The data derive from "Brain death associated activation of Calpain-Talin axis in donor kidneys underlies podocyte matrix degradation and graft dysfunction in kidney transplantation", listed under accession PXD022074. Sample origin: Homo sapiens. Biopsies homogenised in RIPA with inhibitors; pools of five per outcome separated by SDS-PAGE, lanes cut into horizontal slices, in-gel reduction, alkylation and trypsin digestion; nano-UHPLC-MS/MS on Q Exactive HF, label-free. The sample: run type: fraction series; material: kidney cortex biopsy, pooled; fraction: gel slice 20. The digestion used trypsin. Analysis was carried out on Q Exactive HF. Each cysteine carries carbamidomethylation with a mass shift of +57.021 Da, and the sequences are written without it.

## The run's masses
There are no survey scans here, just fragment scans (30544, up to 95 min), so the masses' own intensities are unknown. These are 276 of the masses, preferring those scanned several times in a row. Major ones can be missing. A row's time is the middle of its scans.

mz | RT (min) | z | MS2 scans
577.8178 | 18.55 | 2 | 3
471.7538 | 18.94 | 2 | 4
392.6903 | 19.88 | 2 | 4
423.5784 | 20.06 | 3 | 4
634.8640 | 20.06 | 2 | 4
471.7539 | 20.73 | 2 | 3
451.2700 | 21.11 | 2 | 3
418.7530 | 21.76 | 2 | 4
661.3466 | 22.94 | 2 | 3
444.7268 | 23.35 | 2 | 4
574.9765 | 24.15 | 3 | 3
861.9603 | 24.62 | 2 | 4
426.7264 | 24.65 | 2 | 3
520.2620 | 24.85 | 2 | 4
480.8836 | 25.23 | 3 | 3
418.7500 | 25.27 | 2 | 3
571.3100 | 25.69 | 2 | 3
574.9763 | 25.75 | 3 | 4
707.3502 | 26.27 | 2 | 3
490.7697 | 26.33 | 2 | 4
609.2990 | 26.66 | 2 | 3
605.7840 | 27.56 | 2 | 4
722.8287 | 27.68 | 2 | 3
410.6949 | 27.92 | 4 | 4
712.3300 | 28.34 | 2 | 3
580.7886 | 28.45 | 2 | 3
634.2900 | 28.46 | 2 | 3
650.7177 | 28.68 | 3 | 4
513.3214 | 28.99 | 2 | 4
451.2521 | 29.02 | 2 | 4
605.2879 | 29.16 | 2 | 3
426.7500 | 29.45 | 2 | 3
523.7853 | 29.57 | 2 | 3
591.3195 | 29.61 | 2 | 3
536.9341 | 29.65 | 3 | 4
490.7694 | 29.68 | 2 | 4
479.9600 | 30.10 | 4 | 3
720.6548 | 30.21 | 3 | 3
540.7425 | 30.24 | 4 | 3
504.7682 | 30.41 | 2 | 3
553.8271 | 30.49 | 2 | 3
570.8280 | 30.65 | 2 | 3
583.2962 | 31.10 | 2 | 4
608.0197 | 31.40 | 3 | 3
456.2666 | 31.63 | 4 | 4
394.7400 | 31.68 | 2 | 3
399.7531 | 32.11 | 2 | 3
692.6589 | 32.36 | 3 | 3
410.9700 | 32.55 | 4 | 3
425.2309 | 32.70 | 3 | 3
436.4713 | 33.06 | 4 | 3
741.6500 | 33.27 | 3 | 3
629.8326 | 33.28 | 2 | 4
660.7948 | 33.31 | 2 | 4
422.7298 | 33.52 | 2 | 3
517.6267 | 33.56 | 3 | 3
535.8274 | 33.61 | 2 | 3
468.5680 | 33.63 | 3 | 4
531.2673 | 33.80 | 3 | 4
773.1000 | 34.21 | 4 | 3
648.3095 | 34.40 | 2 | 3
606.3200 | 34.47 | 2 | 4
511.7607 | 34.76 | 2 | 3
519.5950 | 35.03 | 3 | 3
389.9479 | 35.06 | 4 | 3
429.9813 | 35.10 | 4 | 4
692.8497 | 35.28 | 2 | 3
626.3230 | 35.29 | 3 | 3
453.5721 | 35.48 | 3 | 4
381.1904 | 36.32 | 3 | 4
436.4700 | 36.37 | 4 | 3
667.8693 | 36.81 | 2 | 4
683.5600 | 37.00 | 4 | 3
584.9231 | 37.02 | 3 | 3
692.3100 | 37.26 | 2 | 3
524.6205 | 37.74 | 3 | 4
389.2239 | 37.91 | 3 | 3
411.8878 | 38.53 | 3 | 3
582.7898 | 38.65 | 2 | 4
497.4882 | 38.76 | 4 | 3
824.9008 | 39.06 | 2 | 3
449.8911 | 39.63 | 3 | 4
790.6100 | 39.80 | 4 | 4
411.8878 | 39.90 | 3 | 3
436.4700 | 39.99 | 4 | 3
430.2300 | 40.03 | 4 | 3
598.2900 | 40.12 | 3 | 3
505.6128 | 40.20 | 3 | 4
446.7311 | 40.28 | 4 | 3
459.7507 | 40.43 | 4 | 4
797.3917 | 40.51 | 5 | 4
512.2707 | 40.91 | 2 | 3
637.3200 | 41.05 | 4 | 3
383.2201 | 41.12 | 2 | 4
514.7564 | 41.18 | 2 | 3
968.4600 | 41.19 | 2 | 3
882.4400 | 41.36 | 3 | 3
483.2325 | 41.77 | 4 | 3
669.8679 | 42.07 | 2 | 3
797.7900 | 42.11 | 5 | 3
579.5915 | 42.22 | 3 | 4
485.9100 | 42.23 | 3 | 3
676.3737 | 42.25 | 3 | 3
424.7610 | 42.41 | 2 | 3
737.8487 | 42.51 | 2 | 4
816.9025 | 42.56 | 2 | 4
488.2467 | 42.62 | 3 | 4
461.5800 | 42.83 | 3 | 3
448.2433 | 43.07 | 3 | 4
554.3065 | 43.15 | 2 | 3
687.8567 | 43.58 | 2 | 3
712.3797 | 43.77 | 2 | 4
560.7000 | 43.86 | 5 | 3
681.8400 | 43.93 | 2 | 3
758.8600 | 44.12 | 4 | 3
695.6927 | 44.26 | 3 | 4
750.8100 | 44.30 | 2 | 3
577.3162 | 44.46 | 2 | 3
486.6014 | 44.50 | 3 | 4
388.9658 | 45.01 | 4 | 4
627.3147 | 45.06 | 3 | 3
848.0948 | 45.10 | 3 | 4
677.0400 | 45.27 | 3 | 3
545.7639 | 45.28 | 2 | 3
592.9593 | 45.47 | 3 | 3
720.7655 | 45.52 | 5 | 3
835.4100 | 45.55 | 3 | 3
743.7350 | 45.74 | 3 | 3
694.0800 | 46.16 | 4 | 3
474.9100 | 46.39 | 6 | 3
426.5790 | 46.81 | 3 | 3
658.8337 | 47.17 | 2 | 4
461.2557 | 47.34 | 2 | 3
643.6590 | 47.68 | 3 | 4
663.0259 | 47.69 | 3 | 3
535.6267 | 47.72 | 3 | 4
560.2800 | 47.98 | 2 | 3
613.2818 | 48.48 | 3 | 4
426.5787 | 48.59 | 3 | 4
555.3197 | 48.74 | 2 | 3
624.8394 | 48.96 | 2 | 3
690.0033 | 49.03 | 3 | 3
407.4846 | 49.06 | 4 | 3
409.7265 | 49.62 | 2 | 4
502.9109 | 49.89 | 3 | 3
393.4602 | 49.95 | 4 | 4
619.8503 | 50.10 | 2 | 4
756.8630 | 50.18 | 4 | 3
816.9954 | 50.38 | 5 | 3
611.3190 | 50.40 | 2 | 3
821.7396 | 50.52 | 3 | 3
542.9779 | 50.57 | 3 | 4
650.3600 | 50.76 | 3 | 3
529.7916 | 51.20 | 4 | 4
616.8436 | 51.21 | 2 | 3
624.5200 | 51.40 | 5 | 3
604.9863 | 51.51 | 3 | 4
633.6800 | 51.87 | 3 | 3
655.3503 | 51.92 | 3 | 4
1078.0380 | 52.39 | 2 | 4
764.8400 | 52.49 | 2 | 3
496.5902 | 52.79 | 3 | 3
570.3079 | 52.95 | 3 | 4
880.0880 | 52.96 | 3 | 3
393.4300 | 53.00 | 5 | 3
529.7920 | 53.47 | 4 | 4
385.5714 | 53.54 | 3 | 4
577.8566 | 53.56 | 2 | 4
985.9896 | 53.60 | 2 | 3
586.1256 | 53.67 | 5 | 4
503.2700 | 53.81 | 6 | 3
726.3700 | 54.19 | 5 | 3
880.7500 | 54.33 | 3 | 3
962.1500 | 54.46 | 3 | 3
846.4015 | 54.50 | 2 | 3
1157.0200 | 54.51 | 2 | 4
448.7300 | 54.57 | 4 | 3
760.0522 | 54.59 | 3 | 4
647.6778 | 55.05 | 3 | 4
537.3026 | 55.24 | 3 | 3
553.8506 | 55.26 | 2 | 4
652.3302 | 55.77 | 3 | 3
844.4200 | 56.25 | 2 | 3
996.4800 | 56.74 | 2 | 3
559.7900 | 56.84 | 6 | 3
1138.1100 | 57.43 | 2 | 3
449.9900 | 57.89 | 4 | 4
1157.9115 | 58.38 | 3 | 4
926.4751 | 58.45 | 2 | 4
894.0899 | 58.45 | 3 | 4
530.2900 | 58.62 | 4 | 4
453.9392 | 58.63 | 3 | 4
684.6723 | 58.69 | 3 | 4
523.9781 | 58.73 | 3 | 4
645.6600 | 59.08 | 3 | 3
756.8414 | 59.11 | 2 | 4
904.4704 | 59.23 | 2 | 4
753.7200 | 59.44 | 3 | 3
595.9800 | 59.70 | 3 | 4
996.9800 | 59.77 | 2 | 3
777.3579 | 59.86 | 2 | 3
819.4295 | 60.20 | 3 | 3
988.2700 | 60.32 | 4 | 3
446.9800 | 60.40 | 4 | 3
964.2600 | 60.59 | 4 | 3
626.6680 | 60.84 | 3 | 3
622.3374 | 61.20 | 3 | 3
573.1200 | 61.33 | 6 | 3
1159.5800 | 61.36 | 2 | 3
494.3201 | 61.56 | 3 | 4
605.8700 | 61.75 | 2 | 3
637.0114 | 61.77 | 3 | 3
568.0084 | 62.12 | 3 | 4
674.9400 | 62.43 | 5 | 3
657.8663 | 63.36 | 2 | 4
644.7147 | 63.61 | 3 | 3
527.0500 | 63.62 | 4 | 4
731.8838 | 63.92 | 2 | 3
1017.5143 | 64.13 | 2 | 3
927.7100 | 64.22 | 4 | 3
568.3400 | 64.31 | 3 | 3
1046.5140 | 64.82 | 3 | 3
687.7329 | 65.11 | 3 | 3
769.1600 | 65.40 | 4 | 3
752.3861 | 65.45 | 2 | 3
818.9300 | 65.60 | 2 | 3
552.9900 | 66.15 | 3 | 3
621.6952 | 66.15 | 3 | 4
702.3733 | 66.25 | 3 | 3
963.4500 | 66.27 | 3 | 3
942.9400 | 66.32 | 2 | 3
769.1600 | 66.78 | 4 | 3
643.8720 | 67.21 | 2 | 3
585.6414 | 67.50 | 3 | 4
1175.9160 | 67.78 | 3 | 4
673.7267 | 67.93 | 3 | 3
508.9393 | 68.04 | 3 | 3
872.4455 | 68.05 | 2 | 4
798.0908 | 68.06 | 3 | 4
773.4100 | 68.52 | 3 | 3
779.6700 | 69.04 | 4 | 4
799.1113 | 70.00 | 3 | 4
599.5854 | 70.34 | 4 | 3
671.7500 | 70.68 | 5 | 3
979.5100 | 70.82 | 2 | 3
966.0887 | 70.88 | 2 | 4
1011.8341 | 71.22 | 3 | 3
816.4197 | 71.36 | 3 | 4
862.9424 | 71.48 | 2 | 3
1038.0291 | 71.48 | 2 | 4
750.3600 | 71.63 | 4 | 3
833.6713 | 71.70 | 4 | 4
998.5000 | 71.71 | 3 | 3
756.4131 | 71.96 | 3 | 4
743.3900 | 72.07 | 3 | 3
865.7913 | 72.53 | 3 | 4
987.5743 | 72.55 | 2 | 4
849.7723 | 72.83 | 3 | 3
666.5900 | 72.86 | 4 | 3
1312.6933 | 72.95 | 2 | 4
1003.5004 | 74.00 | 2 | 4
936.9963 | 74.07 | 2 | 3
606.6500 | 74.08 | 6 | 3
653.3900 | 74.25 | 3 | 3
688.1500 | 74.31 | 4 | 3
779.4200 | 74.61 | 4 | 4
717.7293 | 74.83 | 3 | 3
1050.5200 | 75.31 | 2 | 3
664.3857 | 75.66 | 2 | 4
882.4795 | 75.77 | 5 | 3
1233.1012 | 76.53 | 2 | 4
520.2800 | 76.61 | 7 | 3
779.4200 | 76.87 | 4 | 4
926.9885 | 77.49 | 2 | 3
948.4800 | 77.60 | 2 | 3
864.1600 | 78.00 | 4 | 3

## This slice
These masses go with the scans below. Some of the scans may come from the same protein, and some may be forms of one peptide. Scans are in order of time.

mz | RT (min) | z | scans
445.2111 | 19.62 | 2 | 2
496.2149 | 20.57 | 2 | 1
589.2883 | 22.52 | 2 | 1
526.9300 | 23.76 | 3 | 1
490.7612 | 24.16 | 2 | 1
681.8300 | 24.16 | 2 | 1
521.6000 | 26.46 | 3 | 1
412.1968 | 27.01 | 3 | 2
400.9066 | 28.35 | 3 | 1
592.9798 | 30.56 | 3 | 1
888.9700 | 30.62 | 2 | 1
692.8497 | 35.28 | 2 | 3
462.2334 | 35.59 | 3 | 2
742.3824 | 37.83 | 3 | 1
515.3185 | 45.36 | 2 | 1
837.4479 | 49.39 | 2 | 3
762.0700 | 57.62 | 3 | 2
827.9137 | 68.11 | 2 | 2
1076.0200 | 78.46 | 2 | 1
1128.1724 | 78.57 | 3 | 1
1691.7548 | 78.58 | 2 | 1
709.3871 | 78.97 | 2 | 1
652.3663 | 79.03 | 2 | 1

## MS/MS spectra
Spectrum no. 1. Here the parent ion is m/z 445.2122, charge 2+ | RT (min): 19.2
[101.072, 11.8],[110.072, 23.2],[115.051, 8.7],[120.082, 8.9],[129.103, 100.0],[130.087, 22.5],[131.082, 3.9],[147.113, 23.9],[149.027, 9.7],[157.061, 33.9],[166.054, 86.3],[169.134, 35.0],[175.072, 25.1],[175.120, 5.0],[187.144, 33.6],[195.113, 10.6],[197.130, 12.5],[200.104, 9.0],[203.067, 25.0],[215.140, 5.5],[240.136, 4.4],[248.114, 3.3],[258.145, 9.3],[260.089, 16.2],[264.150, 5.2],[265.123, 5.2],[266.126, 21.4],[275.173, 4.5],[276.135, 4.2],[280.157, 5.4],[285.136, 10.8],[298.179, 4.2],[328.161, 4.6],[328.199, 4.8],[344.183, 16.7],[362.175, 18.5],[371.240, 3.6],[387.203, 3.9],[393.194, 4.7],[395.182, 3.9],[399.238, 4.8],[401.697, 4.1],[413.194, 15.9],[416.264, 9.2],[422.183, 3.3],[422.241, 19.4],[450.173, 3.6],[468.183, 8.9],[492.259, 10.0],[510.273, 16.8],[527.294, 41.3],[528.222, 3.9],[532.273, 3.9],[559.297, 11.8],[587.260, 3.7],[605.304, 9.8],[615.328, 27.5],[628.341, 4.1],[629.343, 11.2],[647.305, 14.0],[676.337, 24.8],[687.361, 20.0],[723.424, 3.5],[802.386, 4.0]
Candidate sequences:
1. SDGAHFQK - 0.99
Ion assignments: {"y1": 147.113, "y2": 275.173, "y3": 422.241, "y4": 559.297, "y4²⁺": 280.157, "y6": 687.361, "y6²⁺": 344.183, "y7": 802.386, "y7²⁺": 401.697, "b2": 203.067, "b3": 260.089, "b5": 468.183, "y1-H2O": 129.103, "y1-NH3": 130.087, "y2-NH3": 258.145, "b5-H2O": 450.173, "a2": 175.072, "internal GAH": 266.126, "internal HFQ": 413.194, "imm(Q)": 101.072, "imm(H)": 110.072, "imm(F)": 120.082}

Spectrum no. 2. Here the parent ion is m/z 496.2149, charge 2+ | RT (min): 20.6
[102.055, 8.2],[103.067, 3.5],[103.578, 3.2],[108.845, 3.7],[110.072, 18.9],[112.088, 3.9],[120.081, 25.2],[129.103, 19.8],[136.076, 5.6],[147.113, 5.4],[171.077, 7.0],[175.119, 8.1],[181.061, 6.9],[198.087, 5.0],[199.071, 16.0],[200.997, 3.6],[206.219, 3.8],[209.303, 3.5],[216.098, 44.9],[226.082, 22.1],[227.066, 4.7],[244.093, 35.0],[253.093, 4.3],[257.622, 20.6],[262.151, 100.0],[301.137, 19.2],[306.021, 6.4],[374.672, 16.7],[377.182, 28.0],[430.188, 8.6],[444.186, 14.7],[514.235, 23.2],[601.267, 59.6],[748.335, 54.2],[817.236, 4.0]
Candidate sequences:
1. NEFSHDSR - 0.99
Ion assignments: {"y1": 175.119, "y2": 262.151, "y3": 377.182, "y4": 514.235, "y4²⁺": 257.622, "y5": 601.267, "y5²⁺": 301.137, "y6": 748.335, "y6²⁺": 374.672, "b2": 244.093, "y7-H2O²⁺": 430.188, "b2-H2O": 226.082, "b2-NH3": 227.066, "a2": 216.098, "internal HD": 253.093, "imm(E)": 102.055, "imm(H)": 110.072, "imm(R-NH3)": 112.088, "imm(F)": 120.081}

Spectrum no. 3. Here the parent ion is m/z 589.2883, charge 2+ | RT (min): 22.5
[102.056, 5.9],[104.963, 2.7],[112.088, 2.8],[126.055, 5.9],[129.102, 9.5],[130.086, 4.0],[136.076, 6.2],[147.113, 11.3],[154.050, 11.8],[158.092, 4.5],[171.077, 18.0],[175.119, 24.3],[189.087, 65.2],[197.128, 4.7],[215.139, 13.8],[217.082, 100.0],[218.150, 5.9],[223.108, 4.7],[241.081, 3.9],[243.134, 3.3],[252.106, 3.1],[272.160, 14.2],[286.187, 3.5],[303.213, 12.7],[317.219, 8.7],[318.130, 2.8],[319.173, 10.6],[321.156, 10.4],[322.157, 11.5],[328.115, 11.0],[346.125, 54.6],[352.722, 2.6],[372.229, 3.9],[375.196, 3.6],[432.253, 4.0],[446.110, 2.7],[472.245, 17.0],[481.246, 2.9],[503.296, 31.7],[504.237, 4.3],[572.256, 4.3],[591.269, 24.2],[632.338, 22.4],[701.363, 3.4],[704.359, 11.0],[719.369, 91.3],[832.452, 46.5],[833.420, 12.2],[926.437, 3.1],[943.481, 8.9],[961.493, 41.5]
Candidate sequences:
1. SEELSEAERK - 0.99
Ion assignments: {"y1": 147.113, "y2": 303.213, "y3": 432.253, "y4": 503.296, "y5": 632.338, "y6": 719.369, "y7": 832.452, "y8": 961.493, "y8²⁺": 481.246, "b2": 217.082, "b3": 346.125, "y1-H2O": 129.102, "y1-NH3": 130.086, "y2-NH3": 286.187, "y6-H2O": 701.363, "y8-H2O": 943.481, "y8-H2O²⁺": 472.245, "b3-H2O": 328.115, "a2": 189.087, "a3": 318.130, "internal EL-CO": 215.139, "internal EL": 243.134, "imm(E)": 102.056, "imm(R-NH3)": 112.088}

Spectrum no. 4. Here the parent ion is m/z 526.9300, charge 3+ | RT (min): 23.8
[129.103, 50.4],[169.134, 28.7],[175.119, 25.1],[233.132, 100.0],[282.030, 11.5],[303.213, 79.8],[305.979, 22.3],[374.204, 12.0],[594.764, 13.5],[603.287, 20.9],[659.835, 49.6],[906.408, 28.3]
Candidate sequences:
1. M(ox)ILGNKCDVNDKR - 0.90
Ion assignments: {"y1": 175.119, "y2": 303.213, "y7": 906.408, "y10²⁺": 603.287, "y11²⁺": 659.835, "a2": 233.132}

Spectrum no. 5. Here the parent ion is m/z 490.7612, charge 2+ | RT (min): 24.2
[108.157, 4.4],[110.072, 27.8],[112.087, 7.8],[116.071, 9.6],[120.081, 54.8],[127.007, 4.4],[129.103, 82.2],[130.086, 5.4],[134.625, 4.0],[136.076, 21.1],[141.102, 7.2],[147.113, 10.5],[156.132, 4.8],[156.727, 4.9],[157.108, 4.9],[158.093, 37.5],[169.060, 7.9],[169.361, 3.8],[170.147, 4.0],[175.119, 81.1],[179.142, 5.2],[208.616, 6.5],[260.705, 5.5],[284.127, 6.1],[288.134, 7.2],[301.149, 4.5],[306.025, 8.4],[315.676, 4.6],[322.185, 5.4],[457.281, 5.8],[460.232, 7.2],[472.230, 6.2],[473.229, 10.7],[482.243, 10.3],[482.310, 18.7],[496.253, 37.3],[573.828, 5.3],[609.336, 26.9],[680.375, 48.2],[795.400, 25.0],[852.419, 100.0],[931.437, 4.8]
Candidate sequences:
1. KGDAISYAR - 0.99
Ion assignments: {"y1": 175.119, "y4": 496.253, "y5": 609.336, "y6": 680.375, "y7": 795.400, "y8": 852.419, "b3": 301.149, "y1-H2O": 157.108, "y1-NH3": 158.093, "b3-NH3": 284.127, "precursor-NH3²⁺": 482.243, "imm(R-NH3)": 112.087, "imm(Y)": 136.076}

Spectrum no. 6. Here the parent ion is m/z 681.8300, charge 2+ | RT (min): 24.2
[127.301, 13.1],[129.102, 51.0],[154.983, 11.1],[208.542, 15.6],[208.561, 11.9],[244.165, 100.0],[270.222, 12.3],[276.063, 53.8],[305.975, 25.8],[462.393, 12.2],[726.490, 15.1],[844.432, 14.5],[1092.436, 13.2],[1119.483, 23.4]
Candidate sequences:
1. CDMDDKRVVPK - 0.90
Ion assignments: {"y2": 244.165, "y6": 726.490, "b2": 276.063, "b9": 1119.483, "y1-H2O": 129.102}

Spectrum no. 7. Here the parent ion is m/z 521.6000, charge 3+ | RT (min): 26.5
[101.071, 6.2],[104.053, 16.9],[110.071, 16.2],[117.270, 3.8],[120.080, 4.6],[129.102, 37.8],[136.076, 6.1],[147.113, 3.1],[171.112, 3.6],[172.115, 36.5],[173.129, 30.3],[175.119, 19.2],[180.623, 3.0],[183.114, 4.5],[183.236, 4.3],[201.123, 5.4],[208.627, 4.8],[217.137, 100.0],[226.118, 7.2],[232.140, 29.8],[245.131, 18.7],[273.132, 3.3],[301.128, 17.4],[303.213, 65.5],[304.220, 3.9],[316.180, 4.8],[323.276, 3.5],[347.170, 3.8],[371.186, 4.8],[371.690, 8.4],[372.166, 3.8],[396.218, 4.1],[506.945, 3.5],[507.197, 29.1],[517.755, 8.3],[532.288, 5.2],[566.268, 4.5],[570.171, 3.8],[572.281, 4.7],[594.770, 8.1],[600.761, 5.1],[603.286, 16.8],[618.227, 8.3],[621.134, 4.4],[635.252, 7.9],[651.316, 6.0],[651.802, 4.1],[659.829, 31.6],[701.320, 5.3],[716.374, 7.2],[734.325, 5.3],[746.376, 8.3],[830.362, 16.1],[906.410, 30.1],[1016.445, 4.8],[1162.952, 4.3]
Against scan 4, this peptide measures about 15.99 Da lighter. The peaks in common include scan 4's y1, y2, y7, y10²⁺ and y11²⁺.
Candidate sequences:
1. MILGNKCDVNDKR - 0.99
Ion assignments: {"y1": 175.119, "y2": 303.213, "y4": 532.288, "y5²⁺": 316.180, "y6": 746.376, "y7": 906.410, "y8²⁺": 517.755, "y10²⁺": 603.286, "y11²⁺": 659.829, "y12²⁺": 716.374, "b2": 245.131, "y9-NH3²⁺": 566.268, "y10-NH3²⁺": 594.770, "y11-NH3²⁺": 651.316, "a2": 217.137, "internal LG": 171.112, "imm(M)": 104.053}
Probably co-isolated: TVYHAEEVQCDGR [z=3] - b2 201.123, y2 232.140, y3 347.170, y4 507.197, b5 572.281, y5 635.252, b6 701.320, y6 734.325, b7 830.362

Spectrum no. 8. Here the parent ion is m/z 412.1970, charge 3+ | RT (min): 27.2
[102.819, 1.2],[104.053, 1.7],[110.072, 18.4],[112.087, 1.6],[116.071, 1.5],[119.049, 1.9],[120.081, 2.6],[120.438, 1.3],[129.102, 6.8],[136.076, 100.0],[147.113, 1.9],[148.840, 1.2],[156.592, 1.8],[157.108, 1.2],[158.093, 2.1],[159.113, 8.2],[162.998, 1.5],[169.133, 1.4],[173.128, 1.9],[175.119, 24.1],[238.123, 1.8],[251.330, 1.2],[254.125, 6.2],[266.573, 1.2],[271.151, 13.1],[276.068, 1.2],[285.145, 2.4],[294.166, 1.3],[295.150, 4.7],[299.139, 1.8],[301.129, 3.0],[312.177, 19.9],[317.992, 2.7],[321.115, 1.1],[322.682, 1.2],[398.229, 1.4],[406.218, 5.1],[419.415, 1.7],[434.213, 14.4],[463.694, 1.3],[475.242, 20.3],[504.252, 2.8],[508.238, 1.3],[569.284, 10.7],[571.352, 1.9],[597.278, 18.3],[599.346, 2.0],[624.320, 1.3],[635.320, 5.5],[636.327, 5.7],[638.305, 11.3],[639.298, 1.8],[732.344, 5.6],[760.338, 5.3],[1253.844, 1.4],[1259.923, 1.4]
Candidate sequences:
1. NRYYYYHR - 0.99
Ion assignments: {"y1": 175.119, "y2": 312.177, "y2²⁺": 156.592, "y3": 475.242, "y3²⁺": 238.123, "y4": 638.305, "b2": 271.151, "b3": 434.213, "b4": 597.278, "b4²⁺": 299.139, "b5": 760.338, "y1-H2O": 157.108, "y1-NH3": 158.093, "y2-H2O": 294.166, "y2-NH3": 295.150, "b2-NH3": 254.125, "a3": 406.218, "a4": 569.284, "a5": 732.344, "internal YH": 301.129, "imm(H)": 110.072, "imm(R-NH3)": 112.087, "imm(Y)": 136.076}

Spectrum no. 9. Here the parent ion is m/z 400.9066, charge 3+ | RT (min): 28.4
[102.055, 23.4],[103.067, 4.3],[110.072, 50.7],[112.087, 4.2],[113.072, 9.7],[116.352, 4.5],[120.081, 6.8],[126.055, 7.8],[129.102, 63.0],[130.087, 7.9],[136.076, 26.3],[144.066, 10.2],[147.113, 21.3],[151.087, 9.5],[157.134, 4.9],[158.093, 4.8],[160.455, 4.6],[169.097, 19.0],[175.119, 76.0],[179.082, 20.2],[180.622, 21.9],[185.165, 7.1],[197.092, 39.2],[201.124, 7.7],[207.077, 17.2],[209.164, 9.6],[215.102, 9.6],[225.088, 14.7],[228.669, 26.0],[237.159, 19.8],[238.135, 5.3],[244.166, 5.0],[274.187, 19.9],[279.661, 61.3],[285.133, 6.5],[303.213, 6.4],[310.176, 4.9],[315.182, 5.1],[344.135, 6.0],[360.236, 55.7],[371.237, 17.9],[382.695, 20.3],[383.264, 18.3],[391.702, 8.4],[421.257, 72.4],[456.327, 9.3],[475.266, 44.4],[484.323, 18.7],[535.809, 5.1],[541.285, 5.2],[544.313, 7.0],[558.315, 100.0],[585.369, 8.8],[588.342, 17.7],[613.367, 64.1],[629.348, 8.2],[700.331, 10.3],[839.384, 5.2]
Candidate sequences:
1. IRTIELDGKR - 0.99
Ion assignments: {"y1": 175.119, "y2": 303.213, "y3": 360.236, "y3²⁺": 180.622, "y4": 475.266, "y4²⁺": 238.135, "y5": 588.342, "y9²⁺": 544.313, "b3": 371.237, "b4": 484.323, "b5": 613.367, "y1-NH3": 158.093, "y9-NH3²⁺": 535.809, "a4": 456.327, "a5": 585.369, "imm(E)": 102.055, "imm(R-NH3)": 112.087}

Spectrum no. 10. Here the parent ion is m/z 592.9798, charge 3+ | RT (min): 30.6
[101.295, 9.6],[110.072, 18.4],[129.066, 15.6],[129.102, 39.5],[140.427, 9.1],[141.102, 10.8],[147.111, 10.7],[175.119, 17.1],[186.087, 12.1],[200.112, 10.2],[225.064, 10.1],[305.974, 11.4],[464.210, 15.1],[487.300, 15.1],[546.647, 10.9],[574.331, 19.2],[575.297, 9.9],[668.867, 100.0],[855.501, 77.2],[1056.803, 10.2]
Candidate sequences:
1. AGGSPAPGPETPAISPSKR - 0.90
Ion assignments: {"y1": 175.119, "y4": 487.300, "y5": 574.331, "y8": 855.501, "y13²⁺": 668.867, "b2": 129.066, "b3": 186.087}

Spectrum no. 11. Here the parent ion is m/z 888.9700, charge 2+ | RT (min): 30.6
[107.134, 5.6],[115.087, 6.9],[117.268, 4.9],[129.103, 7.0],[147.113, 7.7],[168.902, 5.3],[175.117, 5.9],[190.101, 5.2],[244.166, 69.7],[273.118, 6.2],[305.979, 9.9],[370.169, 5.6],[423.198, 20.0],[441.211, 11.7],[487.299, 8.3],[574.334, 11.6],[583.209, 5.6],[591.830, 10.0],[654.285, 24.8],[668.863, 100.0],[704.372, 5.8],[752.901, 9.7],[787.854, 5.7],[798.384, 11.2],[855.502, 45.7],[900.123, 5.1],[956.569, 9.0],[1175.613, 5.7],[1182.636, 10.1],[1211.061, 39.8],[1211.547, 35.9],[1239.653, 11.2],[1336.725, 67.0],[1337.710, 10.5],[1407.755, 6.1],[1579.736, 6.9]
The same neutral mass as scan 10, at another charge and at about the same time. Recurring here: scan 10's y1, y4, y5, y8 and y13²⁺.
Candidate sequences:
1. AGGSPAPGPETPAISPSKR - 0.99
Ion assignments: {"y1": 175.117, "y4": 487.299, "y5": 574.334, "y8": 855.502, "y9": 956.569, "y11": 1182.636, "y11²⁺": 591.830, "y12": 1239.653, "y13": 1336.725, "y13²⁺": 668.863, "y14": 1407.755, "y14²⁺": 704.372, "y15²⁺": 752.901, "b4": 273.118, "b5": 370.169, "b6": 441.211, "b6-H2O": 423.198}

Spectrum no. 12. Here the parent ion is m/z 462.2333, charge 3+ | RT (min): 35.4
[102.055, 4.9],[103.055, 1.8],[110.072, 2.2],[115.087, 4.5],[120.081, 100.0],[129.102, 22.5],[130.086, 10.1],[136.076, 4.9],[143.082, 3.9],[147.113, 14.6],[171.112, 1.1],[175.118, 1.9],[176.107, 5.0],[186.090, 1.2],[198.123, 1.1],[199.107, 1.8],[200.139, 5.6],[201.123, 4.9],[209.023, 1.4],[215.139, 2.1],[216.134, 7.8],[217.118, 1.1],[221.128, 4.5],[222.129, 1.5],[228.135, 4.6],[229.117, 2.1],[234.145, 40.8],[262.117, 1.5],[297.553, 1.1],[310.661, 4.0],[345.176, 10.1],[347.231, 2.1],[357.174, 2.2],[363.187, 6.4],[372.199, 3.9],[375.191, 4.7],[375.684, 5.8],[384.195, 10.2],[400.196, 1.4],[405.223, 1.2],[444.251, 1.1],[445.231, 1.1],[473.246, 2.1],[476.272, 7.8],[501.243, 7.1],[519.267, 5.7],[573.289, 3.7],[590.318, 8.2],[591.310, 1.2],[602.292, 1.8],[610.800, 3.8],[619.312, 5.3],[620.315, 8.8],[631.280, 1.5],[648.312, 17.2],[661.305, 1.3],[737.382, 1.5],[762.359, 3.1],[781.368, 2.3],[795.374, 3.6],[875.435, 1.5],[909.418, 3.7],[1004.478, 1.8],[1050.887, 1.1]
Candidate sequences:
1. FTRNEFNLESK - 0.99
Ion assignments: {"y1": 147.113, "y2": 234.145, "y3": 363.187, "y4": 476.272, "y5": 590.318, "y6": 737.382, "y10²⁺": 619.312, "b3": 405.223, "b4": 519.267, "b5": 648.312, "b6": 795.374, "b7": 909.418, "y1-H2O": 129.102, "y1-NH3": 130.086, "y2-H2O": 216.134, "y2-NH3": 217.118, "y3-H2O": 345.176, "y5-NH3": 573.289, "b5-NH3": 631.280, "a2": 221.128, "a5": 620.315, "internal NL-CO": 200.139, "internal NL": 228.135, "internal FN": 262.117, "internal NLE": 357.174, "internal TRN": 372.199, "internal RNE": 400.196, "internal TRNE": 501.243, "imm(E)": 102.055, "imm(F)": 120.081, "a2 iso1": 222.129}

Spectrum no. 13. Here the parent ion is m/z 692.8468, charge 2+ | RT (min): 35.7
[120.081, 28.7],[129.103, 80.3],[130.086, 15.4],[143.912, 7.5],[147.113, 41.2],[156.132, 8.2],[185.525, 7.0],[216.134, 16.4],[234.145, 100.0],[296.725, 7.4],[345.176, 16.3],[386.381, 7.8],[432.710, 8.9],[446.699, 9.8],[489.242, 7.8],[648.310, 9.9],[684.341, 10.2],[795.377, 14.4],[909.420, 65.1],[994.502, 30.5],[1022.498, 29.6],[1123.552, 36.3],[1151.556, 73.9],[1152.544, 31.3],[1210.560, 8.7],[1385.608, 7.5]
Same neutral mass as scan 12, at another charge and at about the same time. Recurring here: that scan's b5, b6, b7, y1 and y2.
Candidate sequences:
1. FTRNEFNLESK - 0.99
Ion assignments: {"y1": 147.113, "y2": 234.145, "b5": 648.310, "b6": 795.377, "b7": 909.420, "b8": 1022.498, "b9": 1151.556, "y1-H2O": 129.103, "y1-NH3": 130.086, "y2-H2O": 216.134, "y3-H2O": 345.176, "b7-NH3²⁺": 446.699, "a9": 1123.552, "imm(F)": 120.081}

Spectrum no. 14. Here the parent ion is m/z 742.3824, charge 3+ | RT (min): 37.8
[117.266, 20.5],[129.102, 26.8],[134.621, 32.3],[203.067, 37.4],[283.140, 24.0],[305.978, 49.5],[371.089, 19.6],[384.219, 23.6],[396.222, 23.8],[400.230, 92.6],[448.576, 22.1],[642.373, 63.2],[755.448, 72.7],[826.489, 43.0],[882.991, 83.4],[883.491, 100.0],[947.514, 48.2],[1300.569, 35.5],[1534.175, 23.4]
Candidate sequences:
1. SDEEGQALRGDAAVALNKGPAR - 0.90
Ion assignments: {"y4": 400.230, "y6": 642.373, "y7": 755.448, "y8": 826.489, "y18²⁺": 882.991, "y19²⁺": 947.514, "b2": 203.067, "b13": 1300.569, "y18²⁺ iso1": 883.491}

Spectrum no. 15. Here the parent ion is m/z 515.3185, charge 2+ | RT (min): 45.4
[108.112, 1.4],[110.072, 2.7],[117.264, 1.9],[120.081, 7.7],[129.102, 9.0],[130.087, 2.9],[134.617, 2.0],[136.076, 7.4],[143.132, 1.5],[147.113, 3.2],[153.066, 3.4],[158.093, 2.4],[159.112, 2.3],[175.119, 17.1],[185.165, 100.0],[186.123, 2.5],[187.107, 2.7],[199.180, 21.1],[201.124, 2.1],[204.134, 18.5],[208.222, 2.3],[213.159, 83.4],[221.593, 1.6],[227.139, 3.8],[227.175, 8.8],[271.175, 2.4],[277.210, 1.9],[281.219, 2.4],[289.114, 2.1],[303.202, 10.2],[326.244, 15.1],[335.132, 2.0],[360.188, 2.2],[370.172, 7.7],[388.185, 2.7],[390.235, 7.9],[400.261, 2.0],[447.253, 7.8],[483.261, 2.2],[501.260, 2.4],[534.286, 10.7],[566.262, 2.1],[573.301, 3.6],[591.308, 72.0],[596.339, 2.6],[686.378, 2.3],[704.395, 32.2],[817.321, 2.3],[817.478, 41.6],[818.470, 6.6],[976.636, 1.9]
Candidate sequences:
1. LVLLGSGSVGK - 0.99
Ion assignments: {"y1": 147.113, "y2": 204.134, "y3": 303.202, "y4": 390.235, "y5": 447.253, "y6": 534.286, "y7": 591.308, "y8": 704.395, "y9": 817.478, "b2": 213.159, "b3": 326.244, "y1-H2O": 129.102, "y1-NH3": 130.087, "y2-H2O": 186.123, "y2-NH3": 187.107, "y7-H2O": 573.301, "y8-H2O": 686.378, "a2": 185.165, "internal LL-CO": 199.180, "internal LL": 227.175, "internal GSGS": 289.114}

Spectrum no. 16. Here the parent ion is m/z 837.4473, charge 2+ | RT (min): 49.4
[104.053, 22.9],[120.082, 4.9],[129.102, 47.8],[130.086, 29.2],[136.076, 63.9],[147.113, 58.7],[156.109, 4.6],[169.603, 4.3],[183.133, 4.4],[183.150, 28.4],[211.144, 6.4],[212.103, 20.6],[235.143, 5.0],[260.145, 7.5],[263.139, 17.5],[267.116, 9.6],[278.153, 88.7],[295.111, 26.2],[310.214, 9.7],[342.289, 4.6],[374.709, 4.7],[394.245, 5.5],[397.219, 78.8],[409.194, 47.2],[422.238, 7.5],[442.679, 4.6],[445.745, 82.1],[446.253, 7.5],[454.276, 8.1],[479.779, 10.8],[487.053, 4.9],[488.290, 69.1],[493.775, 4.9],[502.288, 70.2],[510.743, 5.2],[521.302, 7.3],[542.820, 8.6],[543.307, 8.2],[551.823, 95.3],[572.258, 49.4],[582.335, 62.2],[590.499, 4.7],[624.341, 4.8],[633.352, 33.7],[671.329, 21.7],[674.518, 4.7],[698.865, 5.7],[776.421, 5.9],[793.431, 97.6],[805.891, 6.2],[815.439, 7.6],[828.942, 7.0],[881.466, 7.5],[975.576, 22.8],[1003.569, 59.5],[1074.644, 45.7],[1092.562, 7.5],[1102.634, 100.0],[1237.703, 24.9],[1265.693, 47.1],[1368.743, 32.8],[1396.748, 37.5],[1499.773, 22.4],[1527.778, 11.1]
Candidate sequences:
1. RTPVQPNPIVYMMK - 0.99
Ion assignments: {"y1": 147.113, "y2": 278.153, "y3": 409.194, "y4": 572.258, "y5": 671.329, "y7": 881.466, "y9": 1092.562, "b4": 454.276, "b5": 582.335, "b7": 793.431, "b7²⁺": 397.219, "b8²⁺": 445.745, "b9": 1003.569, "b9²⁺": 502.288, "b10": 1102.634, "b10²⁺": 551.823, "b11": 1265.693, "b11²⁺": 633.352, "b12": 1396.748, "b13": 1527.778, "y1-H2O": 129.102, "y1-NH3": 130.086, "y2-H2O": 260.145, "y13-H2O": 1499.773, "b9-NH3²⁺": 493.775, "b10-H2O²⁺": 542.820, "b10-NH3²⁺": 543.307, "b11-H2O²⁺": 624.341, "a9": 975.576, "a10": 1074.644, "a11": 1237.703, "a12": 1368.743, "internal PI-CO": 183.150, "internal PI": 211.144, "internal PN": 212.103, "internal VY-CO": 235.143, "internal VY": 263.139, "internal YM-CO": 267.116, "internal YM": 295.111, "internal PIV": 310.214, "internal PVQP": 422.238, "imm(M)": 104.053, "imm(Y)": 136.076}

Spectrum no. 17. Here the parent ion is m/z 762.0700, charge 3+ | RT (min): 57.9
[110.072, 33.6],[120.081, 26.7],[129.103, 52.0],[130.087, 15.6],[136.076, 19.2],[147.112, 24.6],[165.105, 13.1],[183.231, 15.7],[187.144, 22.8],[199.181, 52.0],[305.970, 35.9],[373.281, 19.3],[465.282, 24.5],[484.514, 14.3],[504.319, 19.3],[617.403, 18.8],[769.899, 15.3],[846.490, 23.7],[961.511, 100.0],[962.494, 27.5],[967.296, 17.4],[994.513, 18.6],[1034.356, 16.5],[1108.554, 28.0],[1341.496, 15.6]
Candidate sequences: unidentified

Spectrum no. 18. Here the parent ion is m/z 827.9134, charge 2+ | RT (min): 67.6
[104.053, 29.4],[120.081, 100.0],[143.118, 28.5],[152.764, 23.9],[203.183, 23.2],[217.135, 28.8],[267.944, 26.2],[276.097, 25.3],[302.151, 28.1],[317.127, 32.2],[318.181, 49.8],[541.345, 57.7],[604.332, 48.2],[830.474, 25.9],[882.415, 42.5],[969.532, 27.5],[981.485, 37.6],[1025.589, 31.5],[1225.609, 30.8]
Candidate sequences:
1. GAMGIMLVYDITNEK - 0.90
Ion assignments: {"y5": 604.332, "y7": 882.415, "y8": 981.485, "y10": 1225.609, "b4": 317.127, "internal MGI": 302.151, "imm(M)": 104.053}

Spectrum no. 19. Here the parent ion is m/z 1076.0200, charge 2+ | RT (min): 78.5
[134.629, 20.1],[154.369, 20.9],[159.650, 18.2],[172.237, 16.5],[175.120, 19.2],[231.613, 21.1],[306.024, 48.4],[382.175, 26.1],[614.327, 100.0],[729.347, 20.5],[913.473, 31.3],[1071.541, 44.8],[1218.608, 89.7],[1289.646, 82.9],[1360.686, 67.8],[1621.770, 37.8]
Candidate sequences:
1. AGAIGCGGFAAFSAAIDYYLR - 0.90
Ion assignments: {"y1": 175.120, "y4": 614.327, "y5": 729.347, "y7": 913.473, "y9": 1071.541, "y10": 1218.608, "y11": 1289.646, "y12": 1360.686}

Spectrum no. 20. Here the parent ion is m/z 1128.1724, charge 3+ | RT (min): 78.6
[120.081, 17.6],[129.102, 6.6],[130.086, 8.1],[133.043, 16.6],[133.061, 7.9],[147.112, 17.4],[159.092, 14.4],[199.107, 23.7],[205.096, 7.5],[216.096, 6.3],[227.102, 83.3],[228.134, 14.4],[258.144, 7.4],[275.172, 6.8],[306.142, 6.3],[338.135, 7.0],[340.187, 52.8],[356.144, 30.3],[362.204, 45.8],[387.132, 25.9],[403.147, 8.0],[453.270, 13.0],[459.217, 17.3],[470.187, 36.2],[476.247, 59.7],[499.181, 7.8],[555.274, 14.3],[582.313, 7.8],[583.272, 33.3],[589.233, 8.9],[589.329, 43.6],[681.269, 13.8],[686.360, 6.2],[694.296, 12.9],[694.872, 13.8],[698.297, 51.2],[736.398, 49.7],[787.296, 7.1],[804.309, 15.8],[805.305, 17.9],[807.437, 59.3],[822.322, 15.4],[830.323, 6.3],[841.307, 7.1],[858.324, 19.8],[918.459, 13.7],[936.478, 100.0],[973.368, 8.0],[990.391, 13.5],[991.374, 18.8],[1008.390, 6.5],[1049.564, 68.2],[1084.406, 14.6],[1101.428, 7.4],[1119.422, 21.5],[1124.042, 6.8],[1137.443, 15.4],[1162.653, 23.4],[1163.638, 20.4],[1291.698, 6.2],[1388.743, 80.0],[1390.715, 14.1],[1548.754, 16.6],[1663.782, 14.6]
Candidate sequences:
1. GFTDADNTWEPEENLDCPELIEAFLNSQK - 0.99
Ion assignments: {"y1": 147.112, "y2": 275.172, "y3": 362.204, "y4": 476.247, "y5": 589.329, "y6": 736.398, "y7": 807.437, "y8": 936.478, "y9": 1049.564, "y10": 1162.653, "y11": 1291.698, "y12": 1388.743, "y12²⁺": 694.872, "y13": 1548.754, "y14": 1663.782, "b2": 205.096, "b3": 306.142, "b8": 822.322, "b9": 1008.390, "b10": 1137.443, "y1-H2O": 129.102, "y1-NH3": 130.086, "y2-NH3": 258.144, "y4-NH3": 459.217, "y8-H2O": 918.459, "y12-NH3²⁺": 686.360, "b6-H2O": 589.233, "b8-H2O": 804.309, "b8-NH3": 805.305, "b9-H2O": 990.391, "b9-NH3": 991.374, "b10-H2O": 1119.422, "internal EP-CO": 199.107, "internal NT": 216.096, "internal EP": 227.102, "internal NL": 228.134, "internal EPE-H2O": 338.135, "internal PEL": 340.187, "internal EPE": 356.144, "internal CPE": 387.132, "internal TDAD": 403.147, "internal PELI": 453.270, "internal PEEN": 470.187, "internal PELIE": 582.313, "internal PEENL": 583.272, "internal PEENLD": 698.297, "imm(F)": 120.081, "imm(C(cam))": 133.043, "imm(W)": 159.092}

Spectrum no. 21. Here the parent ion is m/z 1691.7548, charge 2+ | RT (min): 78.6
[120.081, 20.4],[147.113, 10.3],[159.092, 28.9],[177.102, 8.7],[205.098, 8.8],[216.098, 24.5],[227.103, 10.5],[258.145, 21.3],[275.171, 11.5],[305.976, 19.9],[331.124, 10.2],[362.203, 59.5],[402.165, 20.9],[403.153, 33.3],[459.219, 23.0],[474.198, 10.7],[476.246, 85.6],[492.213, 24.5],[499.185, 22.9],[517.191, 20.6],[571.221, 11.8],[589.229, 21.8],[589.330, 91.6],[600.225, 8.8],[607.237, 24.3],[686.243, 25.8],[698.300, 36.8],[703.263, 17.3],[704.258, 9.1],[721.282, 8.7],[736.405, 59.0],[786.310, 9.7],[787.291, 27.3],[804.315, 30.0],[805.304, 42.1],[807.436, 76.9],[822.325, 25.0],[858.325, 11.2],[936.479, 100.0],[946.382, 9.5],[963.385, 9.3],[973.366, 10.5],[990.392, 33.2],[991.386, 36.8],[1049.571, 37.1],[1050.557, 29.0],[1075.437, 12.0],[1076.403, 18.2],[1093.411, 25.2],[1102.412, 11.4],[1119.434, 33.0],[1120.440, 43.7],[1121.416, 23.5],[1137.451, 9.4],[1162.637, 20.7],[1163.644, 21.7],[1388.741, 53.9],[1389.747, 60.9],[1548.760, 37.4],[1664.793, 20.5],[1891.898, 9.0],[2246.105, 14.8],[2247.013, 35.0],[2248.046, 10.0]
The same neutral mass as scan 20, in a different charge state and at about the same time. Recurring here: scan 20's y5, y6, y7, y8, y9, y10, y12 and y13.
Candidate sequences:
1. GFTDADNTWEPEENLDCPELIEAFLNSQK - 0.99
Ion assignments: {"y1": 147.113, "y2": 275.171, "y3": 362.203, "y4": 476.246, "y5": 589.330, "y6": 736.405, "y7": 807.436, "y8": 936.479, "y9": 1049.571, "y10": 1162.637, "y12": 1388.741, "y13": 1548.760, "b2": 205.098, "b5": 492.213, "b6": 607.237, "b7": 721.282, "b8": 822.325, "b10": 1137.451, "y2-NH3": 258.145, "y4-NH3": 459.219, "b5-H2O": 474.198, "b6-H2O": 589.229, "b7-H2O": 703.263, "b7-NH3": 704.258, "b8-H2O": 804.315, "b8-NH3": 805.304, "b9-H2O": 990.392, "b9-NH3": 991.386, "b10-H2O": 1119.434, "a2": 177.102, "internal NT": 216.098, "internal EP": 227.103, "internal DNT": 331.124, "internal ADNT": 402.165, "internal PEENLD": 698.300, "imm(F)": 120.081, "imm(W)": 159.092, "b10-H2O iso1": 1120.440, "y10 iso1": 1163.644, "y12 iso1": 1389.747}

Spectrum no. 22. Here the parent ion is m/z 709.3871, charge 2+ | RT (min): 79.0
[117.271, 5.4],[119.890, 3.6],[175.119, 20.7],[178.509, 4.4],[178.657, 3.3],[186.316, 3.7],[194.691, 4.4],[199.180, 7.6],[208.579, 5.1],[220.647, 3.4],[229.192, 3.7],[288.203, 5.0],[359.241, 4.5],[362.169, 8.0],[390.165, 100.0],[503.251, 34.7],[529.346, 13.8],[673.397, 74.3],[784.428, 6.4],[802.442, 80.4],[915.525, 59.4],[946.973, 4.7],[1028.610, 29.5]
Candidate sequences:
1. YEPLMLRKPDR - 0.60
Ion assignments: {"y1": 175.119, "y7": 915.525, "y8": 1028.610, "b3": 390.165, "b4": 503.251, "a3": 362.169}

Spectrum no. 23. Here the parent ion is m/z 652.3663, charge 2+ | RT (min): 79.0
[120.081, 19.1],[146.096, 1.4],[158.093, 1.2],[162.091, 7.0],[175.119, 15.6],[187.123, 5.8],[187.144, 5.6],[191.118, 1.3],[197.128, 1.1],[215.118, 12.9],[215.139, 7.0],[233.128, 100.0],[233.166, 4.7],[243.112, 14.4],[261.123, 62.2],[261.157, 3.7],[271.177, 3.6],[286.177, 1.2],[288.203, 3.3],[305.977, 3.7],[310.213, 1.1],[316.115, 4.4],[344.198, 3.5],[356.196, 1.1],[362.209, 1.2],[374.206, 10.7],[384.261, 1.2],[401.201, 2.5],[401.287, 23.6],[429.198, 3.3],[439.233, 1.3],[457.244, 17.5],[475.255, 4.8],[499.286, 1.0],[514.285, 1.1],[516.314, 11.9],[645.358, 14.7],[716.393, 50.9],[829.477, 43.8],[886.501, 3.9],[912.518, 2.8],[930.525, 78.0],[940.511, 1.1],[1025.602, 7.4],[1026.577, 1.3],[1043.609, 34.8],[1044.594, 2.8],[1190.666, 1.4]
Candidate sequences:
1. (ac)-AFLTLAEDILR - 0.80
Ion assignments: {"y1": 175.119, "y2": 288.203, "y3": 401.287, "y4": 516.314, "y5": 645.358, "y6": 716.393, "y7": 829.477, "y8": 930.525, "y9": 1043.609, "b2": 261.123, "b3": 374.206, "b4": 475.255, "y1-NH3": 158.093, "y2-NH3": 271.177, "y3-NH3": 384.261, "y4-NH3": 499.286, "y8-H2O": 912.518, "y9-H2O": 1025.602, "y9-NH3": 1026.577, "b2-H2O": 243.112, "b3-H2O": 356.196, "b4-H2O": 457.244, "a2": 233.128, "internal LT-CO": 187.144, "internal LT-H2O": 197.128, "internal LT": 215.139, "internal FL-CO": 233.166, "internal FL": 261.157, "internal TLA": 286.177, "internal AED": 316.115, "internal FLT-H2O": 344.198, "internal FLT": 362.209, "internal LAED": 429.198, "imm(F)": 120.081}

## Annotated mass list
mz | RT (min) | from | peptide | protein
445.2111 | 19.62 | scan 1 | SDGAHFQK | IFT27
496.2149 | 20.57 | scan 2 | NEFSHDSR | RAB25
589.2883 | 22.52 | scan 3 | SEELSEAERK | CYGB
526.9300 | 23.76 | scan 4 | M(ox)ILGNKCDVNDKR | RAB8A
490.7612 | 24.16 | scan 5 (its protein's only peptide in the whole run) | KGDAISYAR | CACFD1 (rests on one peptide)
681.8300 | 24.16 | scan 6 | CDMDDKRVVPK | RAB10
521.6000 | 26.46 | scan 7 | MILGNKCDVNDKR | RAB8A
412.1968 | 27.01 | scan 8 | NRYYYYHR | NDUFB10
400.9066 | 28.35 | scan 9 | IRTIELDGKR | RAB8A
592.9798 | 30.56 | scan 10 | AGGSPAPGPETPAISPSKR | DUT
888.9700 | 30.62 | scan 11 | AGGSPAPGPETPAISPSKR | DUT
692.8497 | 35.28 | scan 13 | FTRNEFNLESK | RAB11B (or a close relative)
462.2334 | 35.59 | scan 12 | FTRNEFNLESK | RAB11B (or a close relative)
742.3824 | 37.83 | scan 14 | SDEEGQALRGDAAVALNKGPAR | RAB17
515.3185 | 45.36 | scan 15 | LVLLGSGSVGK | RAB17
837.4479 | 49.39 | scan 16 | RTPVQPNPIVYMMK | NDUFB10
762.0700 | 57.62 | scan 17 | no label | -
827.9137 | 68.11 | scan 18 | GAMGIMLVYDITNEK | RAB8A (or a close relative)
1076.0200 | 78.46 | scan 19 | AGAIGCGGFAAFSAAIDYYLR | TIMM22
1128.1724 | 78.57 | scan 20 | GFTDADNTWEPEENLDCPELIEAFLNSQK | CBX3
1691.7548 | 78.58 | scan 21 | GFTDADNTWEPEENLDCPELIEAFLNSQK | CBX3
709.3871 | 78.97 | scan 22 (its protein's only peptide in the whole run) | YEPLMLRKPDR (uncertain) | VPS13D, if the peptide is right (rests on one peptide)
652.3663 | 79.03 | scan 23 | (ac)-AFLTLAEDILR (uncertain) | RAB10, if the peptide is right

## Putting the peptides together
- Scans 4, 7, 9 and 18: 3 peptides of Ras-related protein Rab-8A (RAB8A, P61006). These scans cover residues 47-56, 80-94 and 117-129 of its 207 residues. 1 of the peptides could also come from a close relative.
- Scans 8 and 16: 2 peptides of NADH dehydrogenase [ubiquinone] 1 beta subcomplex subunit 10 (NDUFB10, O96000). These scans cover residues 16-29 and 53-60 of its 172 residues.
- Scans 14 and 15: 2 peptides of Ras-related protein Rab-17 (RAB17, Q9H0T7). These scans cover residues 22-32 and 184-205 of its 212 residues.